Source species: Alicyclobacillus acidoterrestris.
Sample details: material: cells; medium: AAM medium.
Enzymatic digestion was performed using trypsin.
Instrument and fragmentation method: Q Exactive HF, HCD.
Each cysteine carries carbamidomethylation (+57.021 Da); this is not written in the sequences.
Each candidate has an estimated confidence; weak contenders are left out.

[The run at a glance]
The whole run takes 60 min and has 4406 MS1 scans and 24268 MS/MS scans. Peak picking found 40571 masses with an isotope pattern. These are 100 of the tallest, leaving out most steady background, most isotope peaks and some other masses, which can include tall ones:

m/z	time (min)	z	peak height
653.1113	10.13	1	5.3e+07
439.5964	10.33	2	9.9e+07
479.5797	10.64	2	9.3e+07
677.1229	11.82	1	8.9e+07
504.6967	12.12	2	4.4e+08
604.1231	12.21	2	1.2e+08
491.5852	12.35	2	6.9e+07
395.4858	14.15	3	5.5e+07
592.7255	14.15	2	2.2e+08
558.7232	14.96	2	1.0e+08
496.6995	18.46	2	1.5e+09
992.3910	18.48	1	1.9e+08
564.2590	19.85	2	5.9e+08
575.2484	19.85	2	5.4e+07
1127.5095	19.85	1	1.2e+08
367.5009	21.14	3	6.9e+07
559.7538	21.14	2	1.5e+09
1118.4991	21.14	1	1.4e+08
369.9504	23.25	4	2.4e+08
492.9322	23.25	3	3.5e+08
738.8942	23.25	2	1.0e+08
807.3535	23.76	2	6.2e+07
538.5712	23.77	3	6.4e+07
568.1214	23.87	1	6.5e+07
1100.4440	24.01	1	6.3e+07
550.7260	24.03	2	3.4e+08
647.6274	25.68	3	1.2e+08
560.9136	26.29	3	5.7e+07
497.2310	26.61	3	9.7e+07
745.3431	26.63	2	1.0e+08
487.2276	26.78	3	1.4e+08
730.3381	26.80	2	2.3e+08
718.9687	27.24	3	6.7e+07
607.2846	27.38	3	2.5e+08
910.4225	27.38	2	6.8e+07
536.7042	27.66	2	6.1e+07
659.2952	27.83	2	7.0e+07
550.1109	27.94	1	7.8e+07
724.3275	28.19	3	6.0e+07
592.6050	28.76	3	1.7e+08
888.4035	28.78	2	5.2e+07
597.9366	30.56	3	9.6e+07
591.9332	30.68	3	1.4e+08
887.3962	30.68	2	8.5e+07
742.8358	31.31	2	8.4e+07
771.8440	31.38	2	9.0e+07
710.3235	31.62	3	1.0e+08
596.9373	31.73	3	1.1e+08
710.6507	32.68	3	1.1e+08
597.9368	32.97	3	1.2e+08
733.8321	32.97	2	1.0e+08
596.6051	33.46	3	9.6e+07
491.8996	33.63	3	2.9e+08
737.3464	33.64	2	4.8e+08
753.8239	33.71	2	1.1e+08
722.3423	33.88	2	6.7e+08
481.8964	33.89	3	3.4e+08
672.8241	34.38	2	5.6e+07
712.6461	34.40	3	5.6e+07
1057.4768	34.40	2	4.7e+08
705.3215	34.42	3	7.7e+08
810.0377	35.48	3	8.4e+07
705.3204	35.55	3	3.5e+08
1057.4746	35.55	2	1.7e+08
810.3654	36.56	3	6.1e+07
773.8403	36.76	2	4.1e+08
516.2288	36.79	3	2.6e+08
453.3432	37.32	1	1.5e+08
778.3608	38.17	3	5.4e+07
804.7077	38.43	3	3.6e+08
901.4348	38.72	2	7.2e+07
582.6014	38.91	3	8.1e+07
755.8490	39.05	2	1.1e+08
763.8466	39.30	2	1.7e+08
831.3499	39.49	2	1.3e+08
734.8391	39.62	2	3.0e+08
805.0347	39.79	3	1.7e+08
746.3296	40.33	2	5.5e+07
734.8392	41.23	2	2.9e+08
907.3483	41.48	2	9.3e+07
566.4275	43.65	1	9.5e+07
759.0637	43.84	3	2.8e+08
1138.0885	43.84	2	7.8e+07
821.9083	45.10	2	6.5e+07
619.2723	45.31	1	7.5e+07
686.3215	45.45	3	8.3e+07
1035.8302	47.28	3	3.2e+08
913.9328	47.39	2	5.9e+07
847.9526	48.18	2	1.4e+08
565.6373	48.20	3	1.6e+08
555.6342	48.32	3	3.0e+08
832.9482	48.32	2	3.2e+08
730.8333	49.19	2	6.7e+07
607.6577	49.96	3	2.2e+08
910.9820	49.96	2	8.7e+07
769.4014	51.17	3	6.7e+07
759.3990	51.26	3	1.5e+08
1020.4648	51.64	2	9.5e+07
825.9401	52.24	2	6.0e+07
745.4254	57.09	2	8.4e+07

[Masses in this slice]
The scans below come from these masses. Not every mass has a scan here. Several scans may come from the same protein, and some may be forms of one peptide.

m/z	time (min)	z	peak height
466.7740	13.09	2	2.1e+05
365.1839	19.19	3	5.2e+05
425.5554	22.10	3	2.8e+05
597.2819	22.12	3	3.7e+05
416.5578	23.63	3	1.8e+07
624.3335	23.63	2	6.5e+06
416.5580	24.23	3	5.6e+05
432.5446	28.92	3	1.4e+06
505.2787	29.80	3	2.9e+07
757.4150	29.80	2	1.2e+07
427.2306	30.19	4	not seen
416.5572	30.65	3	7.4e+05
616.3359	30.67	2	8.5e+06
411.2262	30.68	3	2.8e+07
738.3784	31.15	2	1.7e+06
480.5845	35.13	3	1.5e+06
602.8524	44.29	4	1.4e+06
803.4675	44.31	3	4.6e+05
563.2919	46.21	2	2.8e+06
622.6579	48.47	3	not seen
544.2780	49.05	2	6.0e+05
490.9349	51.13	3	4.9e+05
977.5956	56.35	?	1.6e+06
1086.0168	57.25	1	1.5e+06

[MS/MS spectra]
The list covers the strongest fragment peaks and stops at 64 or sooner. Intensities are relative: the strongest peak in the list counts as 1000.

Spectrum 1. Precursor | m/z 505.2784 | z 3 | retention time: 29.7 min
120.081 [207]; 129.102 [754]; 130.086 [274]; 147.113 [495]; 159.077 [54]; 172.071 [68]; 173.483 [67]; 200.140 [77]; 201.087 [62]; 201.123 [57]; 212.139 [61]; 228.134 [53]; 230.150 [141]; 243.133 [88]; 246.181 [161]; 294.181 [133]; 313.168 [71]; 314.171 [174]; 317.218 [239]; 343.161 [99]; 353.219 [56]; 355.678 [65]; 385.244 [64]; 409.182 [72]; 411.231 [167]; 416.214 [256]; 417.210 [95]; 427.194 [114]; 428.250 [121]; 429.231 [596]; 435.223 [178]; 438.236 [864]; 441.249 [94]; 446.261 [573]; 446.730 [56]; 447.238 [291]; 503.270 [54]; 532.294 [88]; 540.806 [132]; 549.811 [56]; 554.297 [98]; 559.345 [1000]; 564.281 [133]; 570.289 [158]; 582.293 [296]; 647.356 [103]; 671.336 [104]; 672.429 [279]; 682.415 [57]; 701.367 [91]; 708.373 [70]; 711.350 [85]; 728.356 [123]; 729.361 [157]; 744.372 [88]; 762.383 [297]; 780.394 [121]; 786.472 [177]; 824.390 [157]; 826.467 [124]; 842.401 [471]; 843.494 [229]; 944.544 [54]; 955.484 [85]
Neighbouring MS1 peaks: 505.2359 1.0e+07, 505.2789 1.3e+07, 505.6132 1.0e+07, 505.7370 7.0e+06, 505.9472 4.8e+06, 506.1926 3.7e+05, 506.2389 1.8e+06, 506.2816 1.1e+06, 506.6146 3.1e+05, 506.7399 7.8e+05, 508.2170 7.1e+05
Rank 1: TKGEPGTGNIIEAVK
Reliability: 99%
Source protein: Pyridoxal 5'-phosphate synthase subunit PdxS (pdxS, T0CEH5)
Peak assignments: y1-H2O+ (129.102), y1-NH3+ (130.086), y1+ (147.113), internal GT (159.077), internal GN (172.071), internal NI-CO (200.140), internal EA (201.087), b2-H2O+ (212.139), internal NI (228.134), b2+ (230.150), internal IE (243.133), y2+ (246.181), internal IEA (314.171), y3+ (317.218), b8-H2O++ (355.678), b4+ (416.214), internal PGTGN (427.194), y4-H2O+ (428.250), y4-NH3+ (429.231), y4+ (446.261), y11-H2O++ (540.806), y11++ (549.811), y5+ (559.345), b6+ (570.289), b7+ (671.336), y6+ (672.429), b8+ (728.356), y7+ (786.472), b9-H2O+ (824.390), y8-NH3+ (826.467), b9+ (842.401), y8+ (843.494), y9+ (944.544), b10+ (955.484)

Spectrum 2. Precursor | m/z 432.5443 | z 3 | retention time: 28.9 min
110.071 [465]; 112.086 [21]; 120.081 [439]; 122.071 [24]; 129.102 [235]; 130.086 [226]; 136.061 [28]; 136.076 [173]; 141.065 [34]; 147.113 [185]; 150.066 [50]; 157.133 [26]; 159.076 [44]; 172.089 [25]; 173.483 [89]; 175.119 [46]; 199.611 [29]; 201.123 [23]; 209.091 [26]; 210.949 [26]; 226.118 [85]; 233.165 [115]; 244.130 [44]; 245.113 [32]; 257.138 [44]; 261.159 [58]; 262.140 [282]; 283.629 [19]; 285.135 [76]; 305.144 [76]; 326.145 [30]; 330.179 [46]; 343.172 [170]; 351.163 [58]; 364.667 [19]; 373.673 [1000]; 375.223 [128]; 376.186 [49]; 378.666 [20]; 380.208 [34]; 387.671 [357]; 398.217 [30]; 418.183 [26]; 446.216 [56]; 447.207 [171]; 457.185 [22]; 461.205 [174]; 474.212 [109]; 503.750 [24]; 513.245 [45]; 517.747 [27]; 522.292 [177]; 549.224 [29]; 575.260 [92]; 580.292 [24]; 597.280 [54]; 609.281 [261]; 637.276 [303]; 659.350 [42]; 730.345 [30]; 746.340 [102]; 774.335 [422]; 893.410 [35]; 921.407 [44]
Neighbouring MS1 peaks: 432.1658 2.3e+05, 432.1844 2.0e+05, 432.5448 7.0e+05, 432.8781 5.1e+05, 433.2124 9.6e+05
Rank 1: GERMYHFLDK
Reliability: 99%
Source protein: Large ribosomal subunit protein uL5 (rplE, A0A9E7D1B5)
Peak assignments: H immonium (110.071), R-NH3 immonium (112.086), F immonium (120.081), y1-H2O+ (129.102), y1-NH3+ (130.086), Y immonium (136.076), y1+ (147.113), a2+ (159.076), b3++ (172.089), internal FL-CO (233.165), y2-H2O+ (244.130), y2-NH3+ (245.113), internal HF-CO (257.138), internal FL (261.159), y2+ (262.140), internal HF (285.135), b3-NH3+ (326.145), y5++ (330.179), b3+ (343.172), y3+ (375.223), internal FLD (376.186), b6-H2O++ (378.666), b6++ (387.671), internal HFL (398.217), a4+ (446.216), b4-NH3+ (457.185), b7++ (461.205), b4+ (474.212), internal HFLD (513.245), b8++ (517.747), y4+ (522.292), b9++ (575.260), a5+ (609.281), b5+ (637.276), y5+ (659.350), a6+ (746.340), b6+ (774.335), a7+ (893.410), b7+ (921.407)

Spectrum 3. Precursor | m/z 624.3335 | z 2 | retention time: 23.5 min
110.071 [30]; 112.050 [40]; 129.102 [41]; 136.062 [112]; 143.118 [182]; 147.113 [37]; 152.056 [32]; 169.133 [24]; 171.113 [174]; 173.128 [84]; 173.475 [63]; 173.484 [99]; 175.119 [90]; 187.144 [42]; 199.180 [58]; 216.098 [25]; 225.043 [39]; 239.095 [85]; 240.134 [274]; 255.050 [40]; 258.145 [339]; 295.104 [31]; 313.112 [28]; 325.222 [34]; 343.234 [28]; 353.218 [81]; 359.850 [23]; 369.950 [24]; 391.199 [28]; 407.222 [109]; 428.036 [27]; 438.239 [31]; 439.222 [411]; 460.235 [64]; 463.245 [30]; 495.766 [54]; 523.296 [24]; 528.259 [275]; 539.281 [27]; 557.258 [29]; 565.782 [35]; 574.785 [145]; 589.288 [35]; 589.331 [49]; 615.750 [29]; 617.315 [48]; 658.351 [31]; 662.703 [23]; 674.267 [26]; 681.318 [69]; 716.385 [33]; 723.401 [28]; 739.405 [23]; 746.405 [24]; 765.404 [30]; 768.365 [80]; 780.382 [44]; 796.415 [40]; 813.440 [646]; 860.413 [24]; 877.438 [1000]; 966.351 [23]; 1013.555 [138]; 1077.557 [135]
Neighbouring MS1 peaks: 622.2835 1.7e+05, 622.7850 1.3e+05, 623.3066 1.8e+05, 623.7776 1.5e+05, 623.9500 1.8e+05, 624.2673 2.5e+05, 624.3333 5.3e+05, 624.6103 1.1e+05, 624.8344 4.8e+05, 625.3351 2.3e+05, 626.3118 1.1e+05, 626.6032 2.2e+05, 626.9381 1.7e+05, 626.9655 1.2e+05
Rank 1: AVSIPVM[Oxidation]AKCR
Reliability: 99%
Source protein: Pyridoxal 5'-phosphate synthase subunit PdxS (pdxS, T0CEH5)
Peak assignments: a2+ (143.118), b2+ (171.113), y1+ (175.119), b3-H2O+ (240.134), b3+ (258.145), b4-H2O+ (353.218), y7-CH4SO++ (407.222), y7++ (439.222), y3+ (463.245), y8++ (495.766), y9++ (539.281), y5-CH4SO+ (617.315), y5+ (681.318), y6-CH4SO+ (716.385), y6+ (780.382), y7-CH4SO+ (813.440), y7-NH3+ (860.413), y7+ (877.438), y9-CH4SO+ (1013.555), y9+ (1077.557)

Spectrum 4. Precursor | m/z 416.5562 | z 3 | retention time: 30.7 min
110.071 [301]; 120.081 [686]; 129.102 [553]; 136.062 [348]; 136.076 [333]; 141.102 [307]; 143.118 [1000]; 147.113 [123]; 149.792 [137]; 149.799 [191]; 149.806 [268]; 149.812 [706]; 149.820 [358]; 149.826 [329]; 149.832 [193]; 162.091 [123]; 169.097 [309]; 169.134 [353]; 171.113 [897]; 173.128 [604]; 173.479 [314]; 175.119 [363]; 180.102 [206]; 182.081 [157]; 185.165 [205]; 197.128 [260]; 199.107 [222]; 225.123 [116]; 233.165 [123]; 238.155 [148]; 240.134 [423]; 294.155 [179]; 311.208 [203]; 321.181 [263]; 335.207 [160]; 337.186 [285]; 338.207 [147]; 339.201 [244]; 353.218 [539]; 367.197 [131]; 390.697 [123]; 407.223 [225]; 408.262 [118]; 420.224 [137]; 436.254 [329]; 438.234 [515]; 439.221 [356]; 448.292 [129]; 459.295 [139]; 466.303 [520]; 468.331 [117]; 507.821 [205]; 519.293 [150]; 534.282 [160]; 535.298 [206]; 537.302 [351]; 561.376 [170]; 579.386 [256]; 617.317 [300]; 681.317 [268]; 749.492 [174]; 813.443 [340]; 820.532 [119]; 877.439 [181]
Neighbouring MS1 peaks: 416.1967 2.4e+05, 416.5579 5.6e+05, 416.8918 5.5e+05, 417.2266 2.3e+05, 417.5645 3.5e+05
Same neutral mass as scan 3, in a different charge state, but 7 min later. Shared peaks include scan 3's b2+, y1+, y5+, y7+ and y7++.
Rank 1: AVSIPVM[Oxidation]AKCR
Reliability: 99%
Source protein: Pyridoxal 5'-phosphate synthase subunit PdxS (pdxS, T0CEH5)
Peak assignments: a2+ (143.118), b2+ (171.113), y1+ (175.119), b3-H2O+ (240.134), b4-H2O+ (353.218), y6++ (390.697), y7-CH4SO++ (407.223), y7++ (439.221), y4+ (534.282), y5-CH4SO+ (617.317), y5+ (681.317), y7-CH4SO+ (813.443), y7+ (877.439)

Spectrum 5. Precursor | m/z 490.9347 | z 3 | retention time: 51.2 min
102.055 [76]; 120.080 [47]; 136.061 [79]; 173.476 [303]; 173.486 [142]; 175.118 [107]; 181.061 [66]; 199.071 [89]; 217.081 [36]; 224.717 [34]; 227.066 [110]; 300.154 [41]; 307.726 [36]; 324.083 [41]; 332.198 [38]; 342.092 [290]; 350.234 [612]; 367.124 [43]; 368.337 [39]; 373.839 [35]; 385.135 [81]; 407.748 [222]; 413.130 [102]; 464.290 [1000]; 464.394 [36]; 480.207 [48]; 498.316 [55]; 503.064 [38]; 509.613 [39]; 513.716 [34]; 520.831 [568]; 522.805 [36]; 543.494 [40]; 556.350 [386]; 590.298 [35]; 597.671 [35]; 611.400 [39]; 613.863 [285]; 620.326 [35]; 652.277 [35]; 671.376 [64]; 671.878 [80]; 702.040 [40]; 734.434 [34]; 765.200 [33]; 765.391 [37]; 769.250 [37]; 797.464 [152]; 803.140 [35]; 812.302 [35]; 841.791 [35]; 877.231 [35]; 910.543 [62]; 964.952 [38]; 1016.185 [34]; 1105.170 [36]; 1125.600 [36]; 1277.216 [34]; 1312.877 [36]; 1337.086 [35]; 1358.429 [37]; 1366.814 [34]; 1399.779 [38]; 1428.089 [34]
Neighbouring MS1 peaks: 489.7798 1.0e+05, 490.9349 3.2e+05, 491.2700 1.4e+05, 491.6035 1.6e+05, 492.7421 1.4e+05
Rank 1: EDDAILDALRLAR
Reliability: 99%
Source protein: Glu/Leu/Phe/Val dehydrogenase (K1I37_12125, T0BXV8)
Peak assignments: a1+ (102.055), y1+ (175.118), a2+ (217.081), b2-H2O+ (227.066), internal DAI (300.154), b3-H2O+ (342.092), y6++ (350.234), y7++ (407.748), b4-H2O+ (413.130), y8++ (464.290), y4-NH3+ (498.316), y9++ (520.831), y10++ (556.350), y5-NH3+ (611.400), y11++ (613.863), y12++ (671.376), y12++ iso1 (671.878), y7-NH3+ (797.464), y8-NH3+ (910.543)

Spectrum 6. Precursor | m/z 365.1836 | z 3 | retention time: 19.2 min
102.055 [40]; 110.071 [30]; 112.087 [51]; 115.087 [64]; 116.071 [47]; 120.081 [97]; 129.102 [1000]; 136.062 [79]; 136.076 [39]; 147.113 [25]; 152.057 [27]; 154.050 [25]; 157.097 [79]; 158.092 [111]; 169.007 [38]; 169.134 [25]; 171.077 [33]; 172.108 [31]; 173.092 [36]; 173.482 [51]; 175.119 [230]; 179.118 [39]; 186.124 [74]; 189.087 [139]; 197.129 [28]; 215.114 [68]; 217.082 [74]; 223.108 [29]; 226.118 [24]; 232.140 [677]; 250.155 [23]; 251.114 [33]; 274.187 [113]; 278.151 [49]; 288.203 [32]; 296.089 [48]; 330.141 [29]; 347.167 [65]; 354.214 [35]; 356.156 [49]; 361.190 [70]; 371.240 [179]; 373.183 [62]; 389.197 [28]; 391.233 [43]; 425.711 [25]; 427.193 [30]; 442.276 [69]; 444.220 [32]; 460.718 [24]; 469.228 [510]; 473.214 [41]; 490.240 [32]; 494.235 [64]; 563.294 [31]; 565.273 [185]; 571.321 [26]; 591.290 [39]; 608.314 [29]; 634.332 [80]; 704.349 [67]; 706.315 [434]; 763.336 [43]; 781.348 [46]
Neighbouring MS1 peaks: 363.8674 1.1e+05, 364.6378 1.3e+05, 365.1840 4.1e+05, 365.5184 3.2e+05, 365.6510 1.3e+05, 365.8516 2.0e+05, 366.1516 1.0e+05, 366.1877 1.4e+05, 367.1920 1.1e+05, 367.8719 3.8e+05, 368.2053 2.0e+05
Rank 1: GVSERAFDGR
Reliability: 99%
Source protein: Large ribosomal subunit protein uL5 (rplE, A0A9E7D1B5)
Peak assignments: E immonium (102.055), R-NH3 immonium (112.087), F immonium (120.081), a2+ (129.102), b2+ (157.097), y1-NH3+ (158.092), y1+ (175.119), internal SE-CO (189.087), y2-NH3+ (215.114), internal SE (217.082), b3-H2O+ (226.118), y2+ (232.140), y3-NH3+ (330.141), y3+ (347.167), y6++ (361.190), internal SER (373.183), y7++ (425.711), internal SERA (444.220), y8-NH3++ (460.718), y8++ (469.228), internal RAFD (490.240), y4+ (494.235), y5+ (565.273), y6-NH3+ (704.349)

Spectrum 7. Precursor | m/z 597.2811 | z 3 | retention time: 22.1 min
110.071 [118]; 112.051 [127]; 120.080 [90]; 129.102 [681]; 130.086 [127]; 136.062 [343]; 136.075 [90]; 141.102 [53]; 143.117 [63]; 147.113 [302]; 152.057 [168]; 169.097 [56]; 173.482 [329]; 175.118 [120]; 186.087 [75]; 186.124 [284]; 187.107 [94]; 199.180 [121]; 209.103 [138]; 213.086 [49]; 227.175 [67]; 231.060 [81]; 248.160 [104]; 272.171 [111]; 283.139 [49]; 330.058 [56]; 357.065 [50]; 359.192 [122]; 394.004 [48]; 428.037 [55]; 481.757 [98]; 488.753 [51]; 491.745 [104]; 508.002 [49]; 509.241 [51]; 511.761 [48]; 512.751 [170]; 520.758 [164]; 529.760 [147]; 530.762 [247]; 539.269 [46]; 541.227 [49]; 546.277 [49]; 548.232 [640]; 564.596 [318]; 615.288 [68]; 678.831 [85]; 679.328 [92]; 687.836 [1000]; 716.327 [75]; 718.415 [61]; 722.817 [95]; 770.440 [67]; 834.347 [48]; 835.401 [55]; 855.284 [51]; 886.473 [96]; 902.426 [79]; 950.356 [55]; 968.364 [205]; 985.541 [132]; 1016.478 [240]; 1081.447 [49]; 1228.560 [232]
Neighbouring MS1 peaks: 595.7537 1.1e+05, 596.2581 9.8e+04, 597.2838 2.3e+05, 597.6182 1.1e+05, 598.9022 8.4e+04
Rank 1: DDGKPADESRFVNPDK
Reliability: 90%
Source protein: NAD-dependent epimerase/dehydratase family protein (K1I37_18760, T0D9K1)
Peak assignments: F immonium (120.080), y1-H2O+ (129.102), y1-NH3+ (130.086), y1+ (147.113), b2+ (231.060), y3+ (359.192), y8++ (481.757), y9++ (546.277), y12-H2O++ (678.831), y12-NH3++ (679.328), y12++ (687.836), b13++ (716.327)

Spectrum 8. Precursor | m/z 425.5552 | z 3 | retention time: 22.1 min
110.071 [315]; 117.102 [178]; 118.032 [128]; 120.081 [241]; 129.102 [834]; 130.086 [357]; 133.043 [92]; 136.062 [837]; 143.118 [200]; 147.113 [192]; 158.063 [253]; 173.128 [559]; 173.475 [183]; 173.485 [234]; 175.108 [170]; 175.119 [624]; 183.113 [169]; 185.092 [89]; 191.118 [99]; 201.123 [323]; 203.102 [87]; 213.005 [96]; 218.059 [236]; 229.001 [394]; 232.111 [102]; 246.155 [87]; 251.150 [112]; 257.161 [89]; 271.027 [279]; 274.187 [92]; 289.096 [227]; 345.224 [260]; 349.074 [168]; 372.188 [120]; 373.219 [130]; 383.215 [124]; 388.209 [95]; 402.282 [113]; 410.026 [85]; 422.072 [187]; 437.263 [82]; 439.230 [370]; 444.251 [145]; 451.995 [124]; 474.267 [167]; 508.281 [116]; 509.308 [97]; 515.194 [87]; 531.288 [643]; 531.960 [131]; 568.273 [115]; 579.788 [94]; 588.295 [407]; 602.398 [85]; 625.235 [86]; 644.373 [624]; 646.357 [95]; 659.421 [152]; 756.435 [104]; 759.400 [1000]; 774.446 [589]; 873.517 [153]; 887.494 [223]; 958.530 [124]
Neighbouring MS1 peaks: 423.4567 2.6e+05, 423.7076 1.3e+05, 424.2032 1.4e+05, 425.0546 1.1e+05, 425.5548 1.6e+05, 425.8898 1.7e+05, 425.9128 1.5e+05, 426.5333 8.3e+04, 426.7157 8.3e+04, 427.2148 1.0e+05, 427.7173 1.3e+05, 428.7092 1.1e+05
Rank 1: VCGAKDLGEAVR
Reliability: 99%
Source protein: Pyridoxal 5'-phosphate synthase subunit PdxS (pdxS, T0CEH5)
Peak assignments: C(cam) immonium (133.043), y1+ (175.119), a2+ (232.111), y2-NH3+ (257.161), y2+ (274.187), internal CGA (289.096), y3+ (345.224), internal GAKD (372.188), y8++ (444.251), y4+ (474.267), y10++ (508.281), y5+ (531.288), y11-NH3++ (579.788), y11++ (588.295), y6+ (644.373), y7+ (759.400), y8+ (887.494), y9+ (958.530)

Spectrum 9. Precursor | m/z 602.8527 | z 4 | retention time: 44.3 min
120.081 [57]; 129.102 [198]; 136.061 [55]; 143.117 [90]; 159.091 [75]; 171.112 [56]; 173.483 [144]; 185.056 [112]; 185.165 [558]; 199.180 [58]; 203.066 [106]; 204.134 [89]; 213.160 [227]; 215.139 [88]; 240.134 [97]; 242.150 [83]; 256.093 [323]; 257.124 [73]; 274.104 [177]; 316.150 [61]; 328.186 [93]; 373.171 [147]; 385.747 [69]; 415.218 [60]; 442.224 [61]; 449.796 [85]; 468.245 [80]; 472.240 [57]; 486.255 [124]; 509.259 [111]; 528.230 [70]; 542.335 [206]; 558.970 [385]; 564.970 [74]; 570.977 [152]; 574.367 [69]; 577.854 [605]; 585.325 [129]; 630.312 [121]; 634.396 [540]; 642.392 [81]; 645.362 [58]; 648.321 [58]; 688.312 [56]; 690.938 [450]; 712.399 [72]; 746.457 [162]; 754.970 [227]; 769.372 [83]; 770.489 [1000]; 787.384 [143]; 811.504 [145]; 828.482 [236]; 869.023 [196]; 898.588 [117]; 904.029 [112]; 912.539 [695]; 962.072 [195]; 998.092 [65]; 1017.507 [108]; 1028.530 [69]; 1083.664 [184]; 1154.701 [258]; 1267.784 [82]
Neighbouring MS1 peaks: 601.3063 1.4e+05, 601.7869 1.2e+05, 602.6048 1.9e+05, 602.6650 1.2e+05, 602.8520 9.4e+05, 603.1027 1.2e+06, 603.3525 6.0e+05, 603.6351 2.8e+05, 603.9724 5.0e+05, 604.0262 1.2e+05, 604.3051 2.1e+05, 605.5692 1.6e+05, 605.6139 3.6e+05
Rank 1: VIDSAVSDLQLIAGQKPVVTRAK
Reliability: 99%
Source protein: Large ribosomal subunit protein uL5 (rplE, A0A9E7D1B5)
Peak assignments: y1-H2O+ (129.102), internal AV-CO (143.117), internal AV (171.112), internal DS-H2O (185.056), a2+ (185.165), internal DS (203.066), b2+ (213.160), internal LQ (242.150), internal DSA-H2O (256.093), internal AGQ (257.124), internal DSA (274.104), internal IDS (316.150), b3+ (328.186), internal DSAV (373.171), y7++ (385.747), b4+ (415.218), y8++ (449.796), b5-H2O+ (468.245), b5+ (486.255), y10++ (542.335), y5+ (574.367), y11++ (577.854), b6+ (585.325), y12++ (634.396), y13++ (690.938), y14-NH3++ (746.457), y14++ (754.970), b8-H2O+ (769.372), y7+ (770.489), b8+ (787.384), y15++ (811.504), y16++ (869.023), y8+ (898.588), y17-NH3++ (904.029), y17++ (912.539), y18++ (962.072), b10+ (1028.530), y10+ (1083.664), y11+ (1154.701), y12+ (1267.784)

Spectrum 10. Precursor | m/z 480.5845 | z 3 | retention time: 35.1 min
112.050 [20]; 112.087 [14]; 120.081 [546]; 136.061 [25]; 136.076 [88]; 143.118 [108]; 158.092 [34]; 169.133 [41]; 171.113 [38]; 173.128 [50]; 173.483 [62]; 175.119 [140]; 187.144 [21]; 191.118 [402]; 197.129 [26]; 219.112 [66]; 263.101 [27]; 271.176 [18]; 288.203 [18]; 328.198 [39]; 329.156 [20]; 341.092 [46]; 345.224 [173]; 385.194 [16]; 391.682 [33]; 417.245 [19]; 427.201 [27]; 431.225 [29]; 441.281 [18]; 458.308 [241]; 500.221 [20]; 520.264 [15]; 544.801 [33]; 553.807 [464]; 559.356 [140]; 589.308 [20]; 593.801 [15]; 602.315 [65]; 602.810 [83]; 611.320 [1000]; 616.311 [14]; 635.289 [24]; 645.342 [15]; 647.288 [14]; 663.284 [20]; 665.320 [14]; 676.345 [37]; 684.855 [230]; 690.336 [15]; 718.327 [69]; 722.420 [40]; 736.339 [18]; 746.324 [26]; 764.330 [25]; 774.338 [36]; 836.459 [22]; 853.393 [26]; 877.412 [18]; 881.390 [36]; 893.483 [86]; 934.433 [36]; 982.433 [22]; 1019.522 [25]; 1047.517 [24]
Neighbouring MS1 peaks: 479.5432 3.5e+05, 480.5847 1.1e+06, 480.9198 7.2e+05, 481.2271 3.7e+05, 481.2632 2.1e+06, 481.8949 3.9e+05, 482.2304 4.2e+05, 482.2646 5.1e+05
Rank 1: AFDGRGNYTLGLR
Reliability: 99%
Source protein: Large ribosomal subunit protein uL5 (rplE, A0A9E7D1B5)
Peak assignments: R-NH3 immonium (112.087), F immonium (120.081), Y immonium (136.076), internal LG-CO (143.118), y1-NH3+ (158.092), internal LG (171.113), y1+ (175.119), a2+ (191.118), b2+ (219.112), internal FD (263.101), y2-NH3+ (271.176), y2+ (288.203), y3-NH3+ (328.198), internal DGR (329.156), y3+ (345.224), internal GRGN (385.194), y4-NH3+ (441.281), y4+ (458.308), y10-H2O++ (544.801), y10++ (553.807), y5+ (559.356), y11-H2O++ (602.315), y11-NH3++ (602.810), y11++ (611.320), y12-NH3++ (676.345), y12++ (684.855), a7+ (690.336), b7+ (718.327), y6+ (722.420), y7+ (836.459), a8+ (853.393), b8+ (881.390), y8+ (893.483), b9+ (982.433)

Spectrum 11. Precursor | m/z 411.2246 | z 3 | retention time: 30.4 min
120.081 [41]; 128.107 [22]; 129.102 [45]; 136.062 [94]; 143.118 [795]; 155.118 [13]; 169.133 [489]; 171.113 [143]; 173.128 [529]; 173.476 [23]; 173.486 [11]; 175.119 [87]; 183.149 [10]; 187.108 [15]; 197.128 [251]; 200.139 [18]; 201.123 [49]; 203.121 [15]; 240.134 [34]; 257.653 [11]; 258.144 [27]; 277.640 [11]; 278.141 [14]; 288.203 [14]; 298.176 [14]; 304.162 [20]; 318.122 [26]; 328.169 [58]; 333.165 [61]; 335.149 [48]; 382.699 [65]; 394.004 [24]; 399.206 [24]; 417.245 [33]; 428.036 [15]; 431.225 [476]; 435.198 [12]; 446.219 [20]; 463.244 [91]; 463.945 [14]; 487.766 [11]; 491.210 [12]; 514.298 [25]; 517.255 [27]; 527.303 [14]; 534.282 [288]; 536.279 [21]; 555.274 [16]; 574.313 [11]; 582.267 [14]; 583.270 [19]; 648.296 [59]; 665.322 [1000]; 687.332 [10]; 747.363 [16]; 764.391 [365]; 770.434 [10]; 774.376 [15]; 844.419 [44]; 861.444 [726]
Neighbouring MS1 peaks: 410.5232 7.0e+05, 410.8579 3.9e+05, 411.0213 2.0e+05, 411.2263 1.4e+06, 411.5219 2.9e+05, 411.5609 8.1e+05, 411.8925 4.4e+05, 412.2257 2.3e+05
Relative to scan 4, the neutral mass is about 15.99 Da lighter. Recurring here: scan 4's b2+, y1+ and y4+. Moved by the same mass, divided by the ion's charge: scan 4's y5+ to 665.322, y6++ to 382.699, y7+ to 861.444, y7++ to 431.225.
Rank 1: AVSIPVMAKCR
Reliability: 99%
Source protein: Pyridoxal 5'-phosphate synthase subunit PdxS (pdxS, T0CEH5)
Peak assignments: a2+ (143.118), internal PV-CO (169.133), b2+ (171.113), internal SI-CO (173.128), y1+ (175.119), internal VS (187.108), internal PV (197.128), internal AK (200.139), internal SI (201.123), b3-H2O+ (240.134), b3+ (258.144), internal SIP (298.176), y2-NH3+ (318.122), internal PVM (328.169), y5++ (333.165), y2+ (335.149), y6++ (382.699), internal PVMA (399.206), y7++ (431.225), y3-NH3+ (446.219), y3+ (463.244), y8++ (487.766), internal MAKC (491.210), y4-NH3+ (517.255), internal PVMAK (527.303), y4+ (534.282), y5-NH3+ (648.296), y5+ (665.322), internal PVMAKC (687.332), y6-NH3+ (747.363), y6+ (764.391), y7-NH3+ (844.419), y7+ (861.444)

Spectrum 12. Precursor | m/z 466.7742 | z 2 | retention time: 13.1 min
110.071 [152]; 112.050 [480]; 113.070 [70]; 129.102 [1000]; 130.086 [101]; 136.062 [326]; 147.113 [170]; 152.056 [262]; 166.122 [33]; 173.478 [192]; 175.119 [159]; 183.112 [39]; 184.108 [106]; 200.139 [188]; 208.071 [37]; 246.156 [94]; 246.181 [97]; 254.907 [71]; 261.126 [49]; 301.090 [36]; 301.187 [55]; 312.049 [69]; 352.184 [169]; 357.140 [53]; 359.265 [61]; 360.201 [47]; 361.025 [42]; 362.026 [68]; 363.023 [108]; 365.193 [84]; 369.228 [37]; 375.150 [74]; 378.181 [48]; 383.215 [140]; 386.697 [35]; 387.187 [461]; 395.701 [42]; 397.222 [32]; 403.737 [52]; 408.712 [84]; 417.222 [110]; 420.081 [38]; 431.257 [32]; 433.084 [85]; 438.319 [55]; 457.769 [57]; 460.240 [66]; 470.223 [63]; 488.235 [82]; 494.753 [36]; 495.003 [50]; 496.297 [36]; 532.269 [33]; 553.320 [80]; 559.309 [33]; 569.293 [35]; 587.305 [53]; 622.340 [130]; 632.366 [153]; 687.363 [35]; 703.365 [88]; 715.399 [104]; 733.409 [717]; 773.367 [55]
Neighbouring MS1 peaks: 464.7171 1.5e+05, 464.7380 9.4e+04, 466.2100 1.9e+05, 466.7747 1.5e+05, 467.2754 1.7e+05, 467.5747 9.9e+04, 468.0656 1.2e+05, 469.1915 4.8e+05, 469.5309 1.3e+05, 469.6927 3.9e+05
Rank 1: AKTGTDLVK
Reliability: 99%
Source protein: Pyridoxal 5'-phosphate synthase subunit PdxS (pdxS, T0CEH5)
Peak assignments: y1-H2O+ (129.102), y1-NH3+ (130.086), y1+ (147.113), b2-NH3+ (183.112), b2+ (200.139), y2+ (246.181), b3+ (301.187), y3+ (359.265), internal TGTD (375.150), internal GTDL (387.187), y8++ (431.257), prec-H2O++ (457.769), y6+ (632.366), b7+ (687.363), y7-H2O+ (715.399), y7+ (733.409)

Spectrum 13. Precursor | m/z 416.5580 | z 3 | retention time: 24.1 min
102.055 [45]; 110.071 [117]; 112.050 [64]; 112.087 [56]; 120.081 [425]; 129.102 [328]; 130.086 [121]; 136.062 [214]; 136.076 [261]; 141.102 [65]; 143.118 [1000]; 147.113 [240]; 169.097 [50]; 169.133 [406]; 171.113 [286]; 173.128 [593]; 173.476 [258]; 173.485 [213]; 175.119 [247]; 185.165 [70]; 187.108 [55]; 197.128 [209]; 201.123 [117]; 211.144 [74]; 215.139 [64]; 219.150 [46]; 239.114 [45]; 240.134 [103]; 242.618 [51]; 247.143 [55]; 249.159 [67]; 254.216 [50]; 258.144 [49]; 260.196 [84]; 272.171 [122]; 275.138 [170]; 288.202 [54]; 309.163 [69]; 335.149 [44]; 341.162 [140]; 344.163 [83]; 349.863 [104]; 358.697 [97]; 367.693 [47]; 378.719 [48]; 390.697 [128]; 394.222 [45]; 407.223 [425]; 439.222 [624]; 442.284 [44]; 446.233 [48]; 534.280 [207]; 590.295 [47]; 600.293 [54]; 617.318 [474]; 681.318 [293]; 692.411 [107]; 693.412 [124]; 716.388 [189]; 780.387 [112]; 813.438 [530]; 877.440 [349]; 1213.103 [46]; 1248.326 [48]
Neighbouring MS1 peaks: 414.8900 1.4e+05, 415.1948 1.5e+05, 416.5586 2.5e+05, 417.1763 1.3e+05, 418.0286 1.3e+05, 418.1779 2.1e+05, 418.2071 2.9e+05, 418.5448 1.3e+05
Same neutral mass as scan 3, in a different charge state. Shared peaks include that scan's b2+, b3+, y1+, y5+, y6+, y7+ and y7++.
Rank 1: AVSIPVM[Oxidation]AKCR
Reliability: 99%
Source protein: Pyridoxal 5'-phosphate synthase subunit PdxS (pdxS, T0CEH5)
Peak assignments: R-NH3 immonium (112.087), a2+ (143.118), b2+ (171.113), y1+ (175.119), b3-H2O+ (240.134), b3+ (258.144), y5-CH4SO++ (309.163), y2+ (335.149), y5++ (341.162), internal PVM[Oxidation] (344.163), y6-CH4SO++ (358.697), y6++ (390.697), y7-CH4SO++ (407.223), y7++ (439.222), y4+ (534.280), y5-CH4SO+ (617.318), y5+ (681.318), y6-CH4SO+ (716.388), y6+ (780.387), y7-CH4SO+ (813.438), y7+ (877.440)

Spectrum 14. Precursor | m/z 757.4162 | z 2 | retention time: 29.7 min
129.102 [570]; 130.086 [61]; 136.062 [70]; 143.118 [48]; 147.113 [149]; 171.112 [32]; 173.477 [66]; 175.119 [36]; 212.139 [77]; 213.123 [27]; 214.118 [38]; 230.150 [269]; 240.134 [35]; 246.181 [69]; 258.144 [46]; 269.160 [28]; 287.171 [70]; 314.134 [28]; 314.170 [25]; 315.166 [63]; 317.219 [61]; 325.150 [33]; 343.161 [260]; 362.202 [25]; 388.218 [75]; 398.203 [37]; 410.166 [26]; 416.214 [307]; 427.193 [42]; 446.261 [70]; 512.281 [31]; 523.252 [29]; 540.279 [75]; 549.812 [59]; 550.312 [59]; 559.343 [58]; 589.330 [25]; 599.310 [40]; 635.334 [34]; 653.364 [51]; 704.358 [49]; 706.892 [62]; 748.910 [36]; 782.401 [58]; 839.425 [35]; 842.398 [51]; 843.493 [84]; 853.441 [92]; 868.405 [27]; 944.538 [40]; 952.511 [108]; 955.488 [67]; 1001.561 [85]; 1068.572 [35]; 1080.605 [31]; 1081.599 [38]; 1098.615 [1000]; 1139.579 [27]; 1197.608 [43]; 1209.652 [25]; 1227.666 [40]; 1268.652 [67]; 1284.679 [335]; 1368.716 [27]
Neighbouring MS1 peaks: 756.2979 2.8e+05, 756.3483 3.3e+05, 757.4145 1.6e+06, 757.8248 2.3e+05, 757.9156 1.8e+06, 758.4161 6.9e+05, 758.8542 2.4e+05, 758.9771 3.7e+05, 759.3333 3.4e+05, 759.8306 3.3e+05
Same neutral mass as scan 1, at another charge and at about the same time. Recurring here: that scan's y1+, y2+, y3+, y4+, y5+, y8+, y9+ and y11++.
Rank 1: TKGEPGTGNIIEAVK
Reliability: 99%
Source protein: Pyridoxal 5'-phosphate synthase subunit PdxS (pdxS, T0CEH5)
Peak assignments: y1-H2O+ (129.102), y1-NH3+ (130.086), internal AV-CO (143.118), y1+ (147.113), internal AV (171.112), b2-H2O+ (212.139), b2-NH3+ (213.123), b2+ (230.150), y2+ (246.181), b3-H2O+ (269.160), b3+ (287.171), internal IEA (314.170), internal KGE (315.166), y3+ (317.219), a4+ (388.218), b4-H2O+ (398.203), b4+ (416.214), internal PGTGN (427.193), y4+ (446.261), internal PGTGNI (540.279), y11++ (549.812), y11++ iso1 (550.312), y5+ (559.343), b12++ (599.310), y14++ (706.892), b9+ (842.398), y8+ (843.493), y9+ (944.538), b10+ (955.488), y10+ (1001.561), b11+ (1068.572), y11-H2O+ (1080.605), y11-H2O+ iso1 (1081.599), y11+ (1098.615), b12+ (1197.608), y12-H2O+ (1209.652), y12+ (1227.666), b13+ (1268.652), y13+ (1284.679)

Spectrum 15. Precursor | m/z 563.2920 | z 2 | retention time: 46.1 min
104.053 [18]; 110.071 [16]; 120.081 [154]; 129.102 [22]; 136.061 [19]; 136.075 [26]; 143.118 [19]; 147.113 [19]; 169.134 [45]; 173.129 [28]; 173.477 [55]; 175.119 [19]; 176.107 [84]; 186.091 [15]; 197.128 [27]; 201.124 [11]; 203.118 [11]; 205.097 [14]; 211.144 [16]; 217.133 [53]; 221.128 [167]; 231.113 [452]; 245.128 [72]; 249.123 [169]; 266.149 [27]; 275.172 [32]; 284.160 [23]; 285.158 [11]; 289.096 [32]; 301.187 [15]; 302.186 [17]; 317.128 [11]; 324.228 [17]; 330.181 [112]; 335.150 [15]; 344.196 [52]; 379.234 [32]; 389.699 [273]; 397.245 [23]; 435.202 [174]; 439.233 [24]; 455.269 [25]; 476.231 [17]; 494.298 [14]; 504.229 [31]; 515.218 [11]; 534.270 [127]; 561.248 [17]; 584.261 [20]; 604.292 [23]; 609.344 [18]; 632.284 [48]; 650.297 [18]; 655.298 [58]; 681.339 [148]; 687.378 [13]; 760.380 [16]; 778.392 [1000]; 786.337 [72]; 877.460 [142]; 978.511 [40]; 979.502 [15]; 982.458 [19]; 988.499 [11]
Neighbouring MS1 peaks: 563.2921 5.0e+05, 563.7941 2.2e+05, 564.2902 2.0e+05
Rank 1: FTVPFVCGAK
Reliability: 99%
Source protein: Pyridoxal 5'-phosphate synthase subunit PdxS (pdxS, T0CEH5)
Peak assignments: F immonium (120.081), y1-H2O+ (129.102), y1+ (147.113), internal VP-CO (169.134), internal VP (197.128), y2-NH3+ (201.124), internal PF-CO (217.133), a2+ (221.128), b2-H2O+ (231.113), internal PF (245.128), b2+ (249.123), y3+ (275.172), internal CGA (289.096), internal VCG (317.128), b3-H2O+ (330.181), internal VPF (344.196), y7++ (389.699), y4+ (435.202), y8++ (439.233), internal PFVC (504.229), y5+ (534.270), internal PFVCG (561.248), internal PFVCGA (632.284), y6+ (681.339), y7+ (778.392), y8+ (877.460), y9+ (978.511)

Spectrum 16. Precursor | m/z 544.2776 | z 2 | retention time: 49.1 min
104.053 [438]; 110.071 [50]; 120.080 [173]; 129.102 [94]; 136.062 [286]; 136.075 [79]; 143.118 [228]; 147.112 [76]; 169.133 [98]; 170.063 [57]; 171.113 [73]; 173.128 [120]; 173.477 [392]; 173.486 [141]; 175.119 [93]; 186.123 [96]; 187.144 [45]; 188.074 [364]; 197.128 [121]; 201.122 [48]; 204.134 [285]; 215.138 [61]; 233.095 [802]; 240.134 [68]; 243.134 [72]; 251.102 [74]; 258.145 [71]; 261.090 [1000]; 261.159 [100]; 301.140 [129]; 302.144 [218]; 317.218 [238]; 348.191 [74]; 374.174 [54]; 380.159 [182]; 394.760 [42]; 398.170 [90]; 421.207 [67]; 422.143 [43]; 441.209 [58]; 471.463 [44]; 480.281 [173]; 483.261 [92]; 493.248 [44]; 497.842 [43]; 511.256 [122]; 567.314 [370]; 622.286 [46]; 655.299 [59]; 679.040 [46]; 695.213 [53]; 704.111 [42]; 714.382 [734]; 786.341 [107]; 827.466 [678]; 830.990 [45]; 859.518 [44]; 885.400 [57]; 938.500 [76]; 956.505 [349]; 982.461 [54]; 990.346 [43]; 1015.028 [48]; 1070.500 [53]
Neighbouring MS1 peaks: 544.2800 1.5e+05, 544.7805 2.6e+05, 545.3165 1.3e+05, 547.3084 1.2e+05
Rank 1: MEIFSYLGK
Reliability: 99%
Source protein: Glu/Leu/Phe/Val dehydrogenase (K1I37_12125, T0BXV8)
Peak assignments: M immonium (104.053), F immonium (120.080), y1-H2O+ (129.102), Y immonium (136.075), internal LG-CO (143.118), y1+ (147.112), internal LG (171.113), y2-H2O+ (186.123), y2+ (204.134), internal EI-CO (215.138), a2+ (233.095), internal EI (243.134), internal SY (251.102), b2+ (261.090), internal IF (261.159), y3+ (317.218), internal IFS (348.191), b3+ (374.174), internal FSY-H2O (380.159), internal FSY (398.170), internal SYLG (421.207), y4+ (480.281), internal IFSY (511.256), y5+ (567.314), y6+ (714.382), y7+ (827.466), y8-H2O+ (938.500), y8+ (956.505)

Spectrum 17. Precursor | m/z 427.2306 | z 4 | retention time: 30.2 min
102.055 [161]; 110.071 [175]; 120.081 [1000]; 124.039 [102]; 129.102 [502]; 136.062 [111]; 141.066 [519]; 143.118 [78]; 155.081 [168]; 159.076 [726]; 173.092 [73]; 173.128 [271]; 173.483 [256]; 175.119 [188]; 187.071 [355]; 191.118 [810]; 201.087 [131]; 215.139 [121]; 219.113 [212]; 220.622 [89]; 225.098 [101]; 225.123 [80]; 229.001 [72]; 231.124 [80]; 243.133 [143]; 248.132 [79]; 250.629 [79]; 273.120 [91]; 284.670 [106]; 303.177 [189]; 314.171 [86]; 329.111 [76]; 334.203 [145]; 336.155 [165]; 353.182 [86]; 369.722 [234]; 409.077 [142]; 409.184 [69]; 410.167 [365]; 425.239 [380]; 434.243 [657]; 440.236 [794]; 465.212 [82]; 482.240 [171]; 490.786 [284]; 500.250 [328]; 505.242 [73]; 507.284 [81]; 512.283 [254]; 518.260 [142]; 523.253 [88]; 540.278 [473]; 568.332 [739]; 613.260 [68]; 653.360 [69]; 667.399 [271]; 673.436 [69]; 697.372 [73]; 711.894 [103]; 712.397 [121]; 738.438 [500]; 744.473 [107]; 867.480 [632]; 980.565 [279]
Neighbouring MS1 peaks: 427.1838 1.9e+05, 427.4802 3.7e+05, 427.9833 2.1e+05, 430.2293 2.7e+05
Rank 1: GEPGTGNIIEAVKHQR
Reliability: 99%
Source protein: Pyridoxal 5'-phosphate synthase subunit PdxS (pdxS, T0CEH5)
Peak assignments: E immonium (102.055), H immonium (110.071), internal PG (155.081), a2+ (159.076), internal EA-CO (173.092), y1+ (175.119), b2+ (187.071), internal EA (201.087), internal IE-CO (215.139), y3++ (220.622), internal IE-H2O (225.123), internal IE (243.133), internal TGN (273.120), y4++ (284.670), y2+ (303.177), internal IEA (314.171), y5++ (334.203), y6++ (369.722), y7-H2O++ (425.239), y7++ (434.243), y3+ (440.236), y8++ (490.786), y14+++ (507.284), internal PGTGNI (540.278), y4+ (568.332), b7+ (613.260), y5+ (667.399), y13++ (711.894), y13++ iso1 (712.397), y6+ (738.438), y7+ (867.480), y8+ (980.565)

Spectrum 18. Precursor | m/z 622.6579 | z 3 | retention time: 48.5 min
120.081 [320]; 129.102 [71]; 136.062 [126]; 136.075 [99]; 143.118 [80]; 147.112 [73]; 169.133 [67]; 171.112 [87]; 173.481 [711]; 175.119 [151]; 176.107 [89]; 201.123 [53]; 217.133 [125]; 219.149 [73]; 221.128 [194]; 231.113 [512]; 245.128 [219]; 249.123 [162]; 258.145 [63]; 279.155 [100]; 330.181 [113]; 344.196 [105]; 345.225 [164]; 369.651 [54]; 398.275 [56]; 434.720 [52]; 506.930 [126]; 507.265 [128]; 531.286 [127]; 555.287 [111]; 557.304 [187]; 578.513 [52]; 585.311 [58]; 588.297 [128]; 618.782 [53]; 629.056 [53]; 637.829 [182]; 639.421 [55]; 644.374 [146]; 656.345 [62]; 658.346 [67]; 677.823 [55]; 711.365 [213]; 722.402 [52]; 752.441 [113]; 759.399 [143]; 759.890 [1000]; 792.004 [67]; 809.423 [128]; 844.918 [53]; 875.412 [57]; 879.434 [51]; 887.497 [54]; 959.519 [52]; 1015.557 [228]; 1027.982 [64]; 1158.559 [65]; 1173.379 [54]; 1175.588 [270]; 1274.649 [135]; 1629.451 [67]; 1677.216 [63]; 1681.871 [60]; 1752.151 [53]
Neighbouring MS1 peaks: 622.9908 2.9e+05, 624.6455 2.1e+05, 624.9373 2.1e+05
Relative to scan 8, the neutral mass is about 591.31 Da heavier. The peaks in common include scan 8's y1+, y3+, y5+, y6+, y7+, y8+ and y11++.
Rank 1: FTVPFVCGAKDLGEAVR
Reliability: 99%
Source protein: Pyridoxal 5'-phosphate synthase subunit PdxS (pdxS, T0CEH5)
Peak assignments: F immonium (120.081), internal LG-CO (143.118), internal LG (171.112), y1+ (175.119), internal TV (201.123), internal PF-CO (217.133), a2+ (221.128), b2-H2O+ (231.113), internal PF (245.128), b2+ (249.123), b3-H2O+ (330.181), internal VPF (344.196), y3+ (345.225), y14+++ (506.930), y14+++ iso1 (507.265), y5+ (531.286), y11++ (588.297), y12++ (637.829), y6+ (644.374), y13++ (711.365), y7+ (759.399), y14++ (759.890), y15++ (809.423), y8+ (887.497), y10+ (1015.557), y11-NH3+ (1158.559), y11+ (1175.588), y12+ (1274.649)

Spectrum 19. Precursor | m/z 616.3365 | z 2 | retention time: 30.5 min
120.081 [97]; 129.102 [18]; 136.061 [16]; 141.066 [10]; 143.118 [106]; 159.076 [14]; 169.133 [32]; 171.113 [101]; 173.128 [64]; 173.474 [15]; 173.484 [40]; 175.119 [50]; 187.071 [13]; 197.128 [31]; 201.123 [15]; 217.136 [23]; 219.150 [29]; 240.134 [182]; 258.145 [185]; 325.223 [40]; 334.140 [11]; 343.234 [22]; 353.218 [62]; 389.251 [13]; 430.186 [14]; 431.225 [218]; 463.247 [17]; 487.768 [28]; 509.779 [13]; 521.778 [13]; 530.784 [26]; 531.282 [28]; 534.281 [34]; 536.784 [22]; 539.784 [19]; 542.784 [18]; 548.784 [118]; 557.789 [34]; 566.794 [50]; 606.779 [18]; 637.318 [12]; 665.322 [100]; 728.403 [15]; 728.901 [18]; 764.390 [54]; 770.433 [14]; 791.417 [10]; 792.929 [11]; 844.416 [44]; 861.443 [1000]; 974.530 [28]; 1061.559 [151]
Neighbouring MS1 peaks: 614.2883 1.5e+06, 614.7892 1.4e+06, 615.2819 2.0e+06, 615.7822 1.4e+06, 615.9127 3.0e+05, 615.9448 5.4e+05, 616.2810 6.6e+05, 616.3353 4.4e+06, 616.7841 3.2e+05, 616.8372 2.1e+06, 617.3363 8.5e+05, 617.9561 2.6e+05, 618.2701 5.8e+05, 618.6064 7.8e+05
Same neutral mass as scan 11, in a different charge state and at about the same time. Recurring here: that scan's y1+, y3+, y4+, y5+, y6+, y7+, y7++ and y8++.
Rank 1: AVSIPVMAKCR
Reliability: 99%
Source protein: Pyridoxal 5'-phosphate synthase subunit PdxS (pdxS, T0CEH5)
Peak assignments: a2+ (143.118), internal PV-CO (169.133), b2+ (171.113), internal SI-CO (173.128), y1+ (175.119), internal PV (197.128), internal SI (201.123), b3-H2O+ (240.134), b3+ (258.145), b4-H2O+ (353.218), y7++ (431.225), y3+ (463.247), y8++ (487.768), y9++ (531.282), y4+ (534.281), y5+ (665.322), y6+ (764.390), y7-NH3+ (844.416), y7+ (861.443), y8+ (974.530), y9+ (1061.559)

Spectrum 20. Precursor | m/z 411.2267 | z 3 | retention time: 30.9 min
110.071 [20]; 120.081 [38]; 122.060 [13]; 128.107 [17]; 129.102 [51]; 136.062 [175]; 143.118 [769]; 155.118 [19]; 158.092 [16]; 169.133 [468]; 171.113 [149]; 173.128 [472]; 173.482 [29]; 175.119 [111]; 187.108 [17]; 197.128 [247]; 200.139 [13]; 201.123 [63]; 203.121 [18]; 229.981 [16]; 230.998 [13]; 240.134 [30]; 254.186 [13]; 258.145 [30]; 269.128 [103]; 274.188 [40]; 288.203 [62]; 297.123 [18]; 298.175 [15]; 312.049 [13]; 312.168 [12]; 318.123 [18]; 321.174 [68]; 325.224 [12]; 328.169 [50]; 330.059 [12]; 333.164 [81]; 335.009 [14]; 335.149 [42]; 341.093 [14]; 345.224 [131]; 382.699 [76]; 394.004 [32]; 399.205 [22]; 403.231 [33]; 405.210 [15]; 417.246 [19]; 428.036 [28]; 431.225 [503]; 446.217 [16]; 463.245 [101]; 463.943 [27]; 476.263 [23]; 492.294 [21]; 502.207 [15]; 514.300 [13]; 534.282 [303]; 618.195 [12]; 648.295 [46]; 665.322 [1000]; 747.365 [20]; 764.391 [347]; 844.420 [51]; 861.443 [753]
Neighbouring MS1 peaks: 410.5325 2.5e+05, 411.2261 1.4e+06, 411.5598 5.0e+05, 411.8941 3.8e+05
Same neutral mass as scan 19, at another charge and at about the same time. Recurring here: that scan's b3+, y1+, y3+, y4+, y5+, y6+, y7+ and y7++.
Rank 1: AVSIPVMAKCR
Reliability: 99%
Source protein: Pyridoxal 5'-phosphate synthase subunit PdxS (pdxS, T0CEH5)
Peak assignments: a2+ (143.118), y1-NH3+ (158.092), internal PV-CO (169.133), b2+ (171.113), internal SI-CO (173.128), y1+ (175.119), internal VS (187.108), internal PV (197.128), internal AK (200.139), internal SI (201.123), b3-H2O+ (240.134), b3+ (258.145), internal SIP (298.175), y2-NH3+ (318.123), internal PVM (328.169), y5++ (333.164), y2+ (335.149), y6++ (382.699), internal PVMA (399.205), y7++ (431.225), y3-NH3+ (446.217), y3+ (463.245), y4+ (534.282), y5-NH3+ (648.295), y5+ (665.322), y6-NH3+ (747.365), y6+ (764.391), y7-NH3+ (844.420), y7+ (861.443)

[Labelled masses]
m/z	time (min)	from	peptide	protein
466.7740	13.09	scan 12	AKTGTDLVK	pdxS
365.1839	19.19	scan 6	GVSERAFDGR	rplE
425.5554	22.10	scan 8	VCGAKDLGEAVR	pdxS
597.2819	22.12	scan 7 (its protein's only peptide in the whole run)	DDGKPADESRFVNPDK	NAD-dependent epimerase/dehydratase family protein (T0D9K1) (rests on one peptide)
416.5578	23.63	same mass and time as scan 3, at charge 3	AVSIPVM[Oxidation]AKCR	pdxS
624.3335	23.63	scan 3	AVSIPVM[Oxidation]AKCR	pdxS
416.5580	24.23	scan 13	AVSIPVM[Oxidation]AKCR	pdxS
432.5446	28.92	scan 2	GERMYHFLDK	rplE
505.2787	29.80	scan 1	TKGEPGTGNIIEAVK	pdxS
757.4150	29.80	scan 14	TKGEPGTGNIIEAVK	pdxS
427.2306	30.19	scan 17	GEPGTGNIIEAVKHQR	pdxS
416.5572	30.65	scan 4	AVSIPVM[Oxidation]AKCR	pdxS
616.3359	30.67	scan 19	AVSIPVMAKCR	pdxS
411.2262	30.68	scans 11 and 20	AVSIPVMAKCR	pdxS
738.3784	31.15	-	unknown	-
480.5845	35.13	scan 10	AFDGRGNYTLGLR	rplE
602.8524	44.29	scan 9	VIDSAVSDLQLIAGQKPVVTRAK	rplE
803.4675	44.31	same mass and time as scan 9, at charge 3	VIDSAVSDLQLIAGQKPVVTRAK	rplE
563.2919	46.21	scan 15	FTVPFVCGAK	pdxS
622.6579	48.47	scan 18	FTVPFVCGAKDLGEAVR	pdxS
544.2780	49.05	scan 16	MEIFSYLGK	Glu/Leu/Phe/Val dehydrogenase (T0BXV8)
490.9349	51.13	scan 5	EDDAILDALRLAR	Glu/Leu/Phe/Val dehydrogenase (T0BXV8)
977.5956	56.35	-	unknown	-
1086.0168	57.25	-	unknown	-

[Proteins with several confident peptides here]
- Scans 1, 3, 4, 8, 11, 12, 13, 14, 15, 17, 18, 19 and 20: 7 peptides of Pyridoxal 5'-phosphate synthase subunit PdxS (pdxS, T0CEH5). These scans cover residues 2-10, 73-83, 121-137 and 148-165 of its 294 residues.
- Scans 2, 6, 9 and 10: 4 peptides of Large ribosomal subunit protein uL5 (rplE, A0A9E7D1B5). These scans cover residues 43-65, 87-96 and 110-127 of its 174 residues.
- Scans 5 and 16: 2 peptides of Glu/Leu/Phe/Val dehydrogenase (K1I37_12125, T0BXV8). These scans cover residues 1-9 and 51-63 of its 362 residues.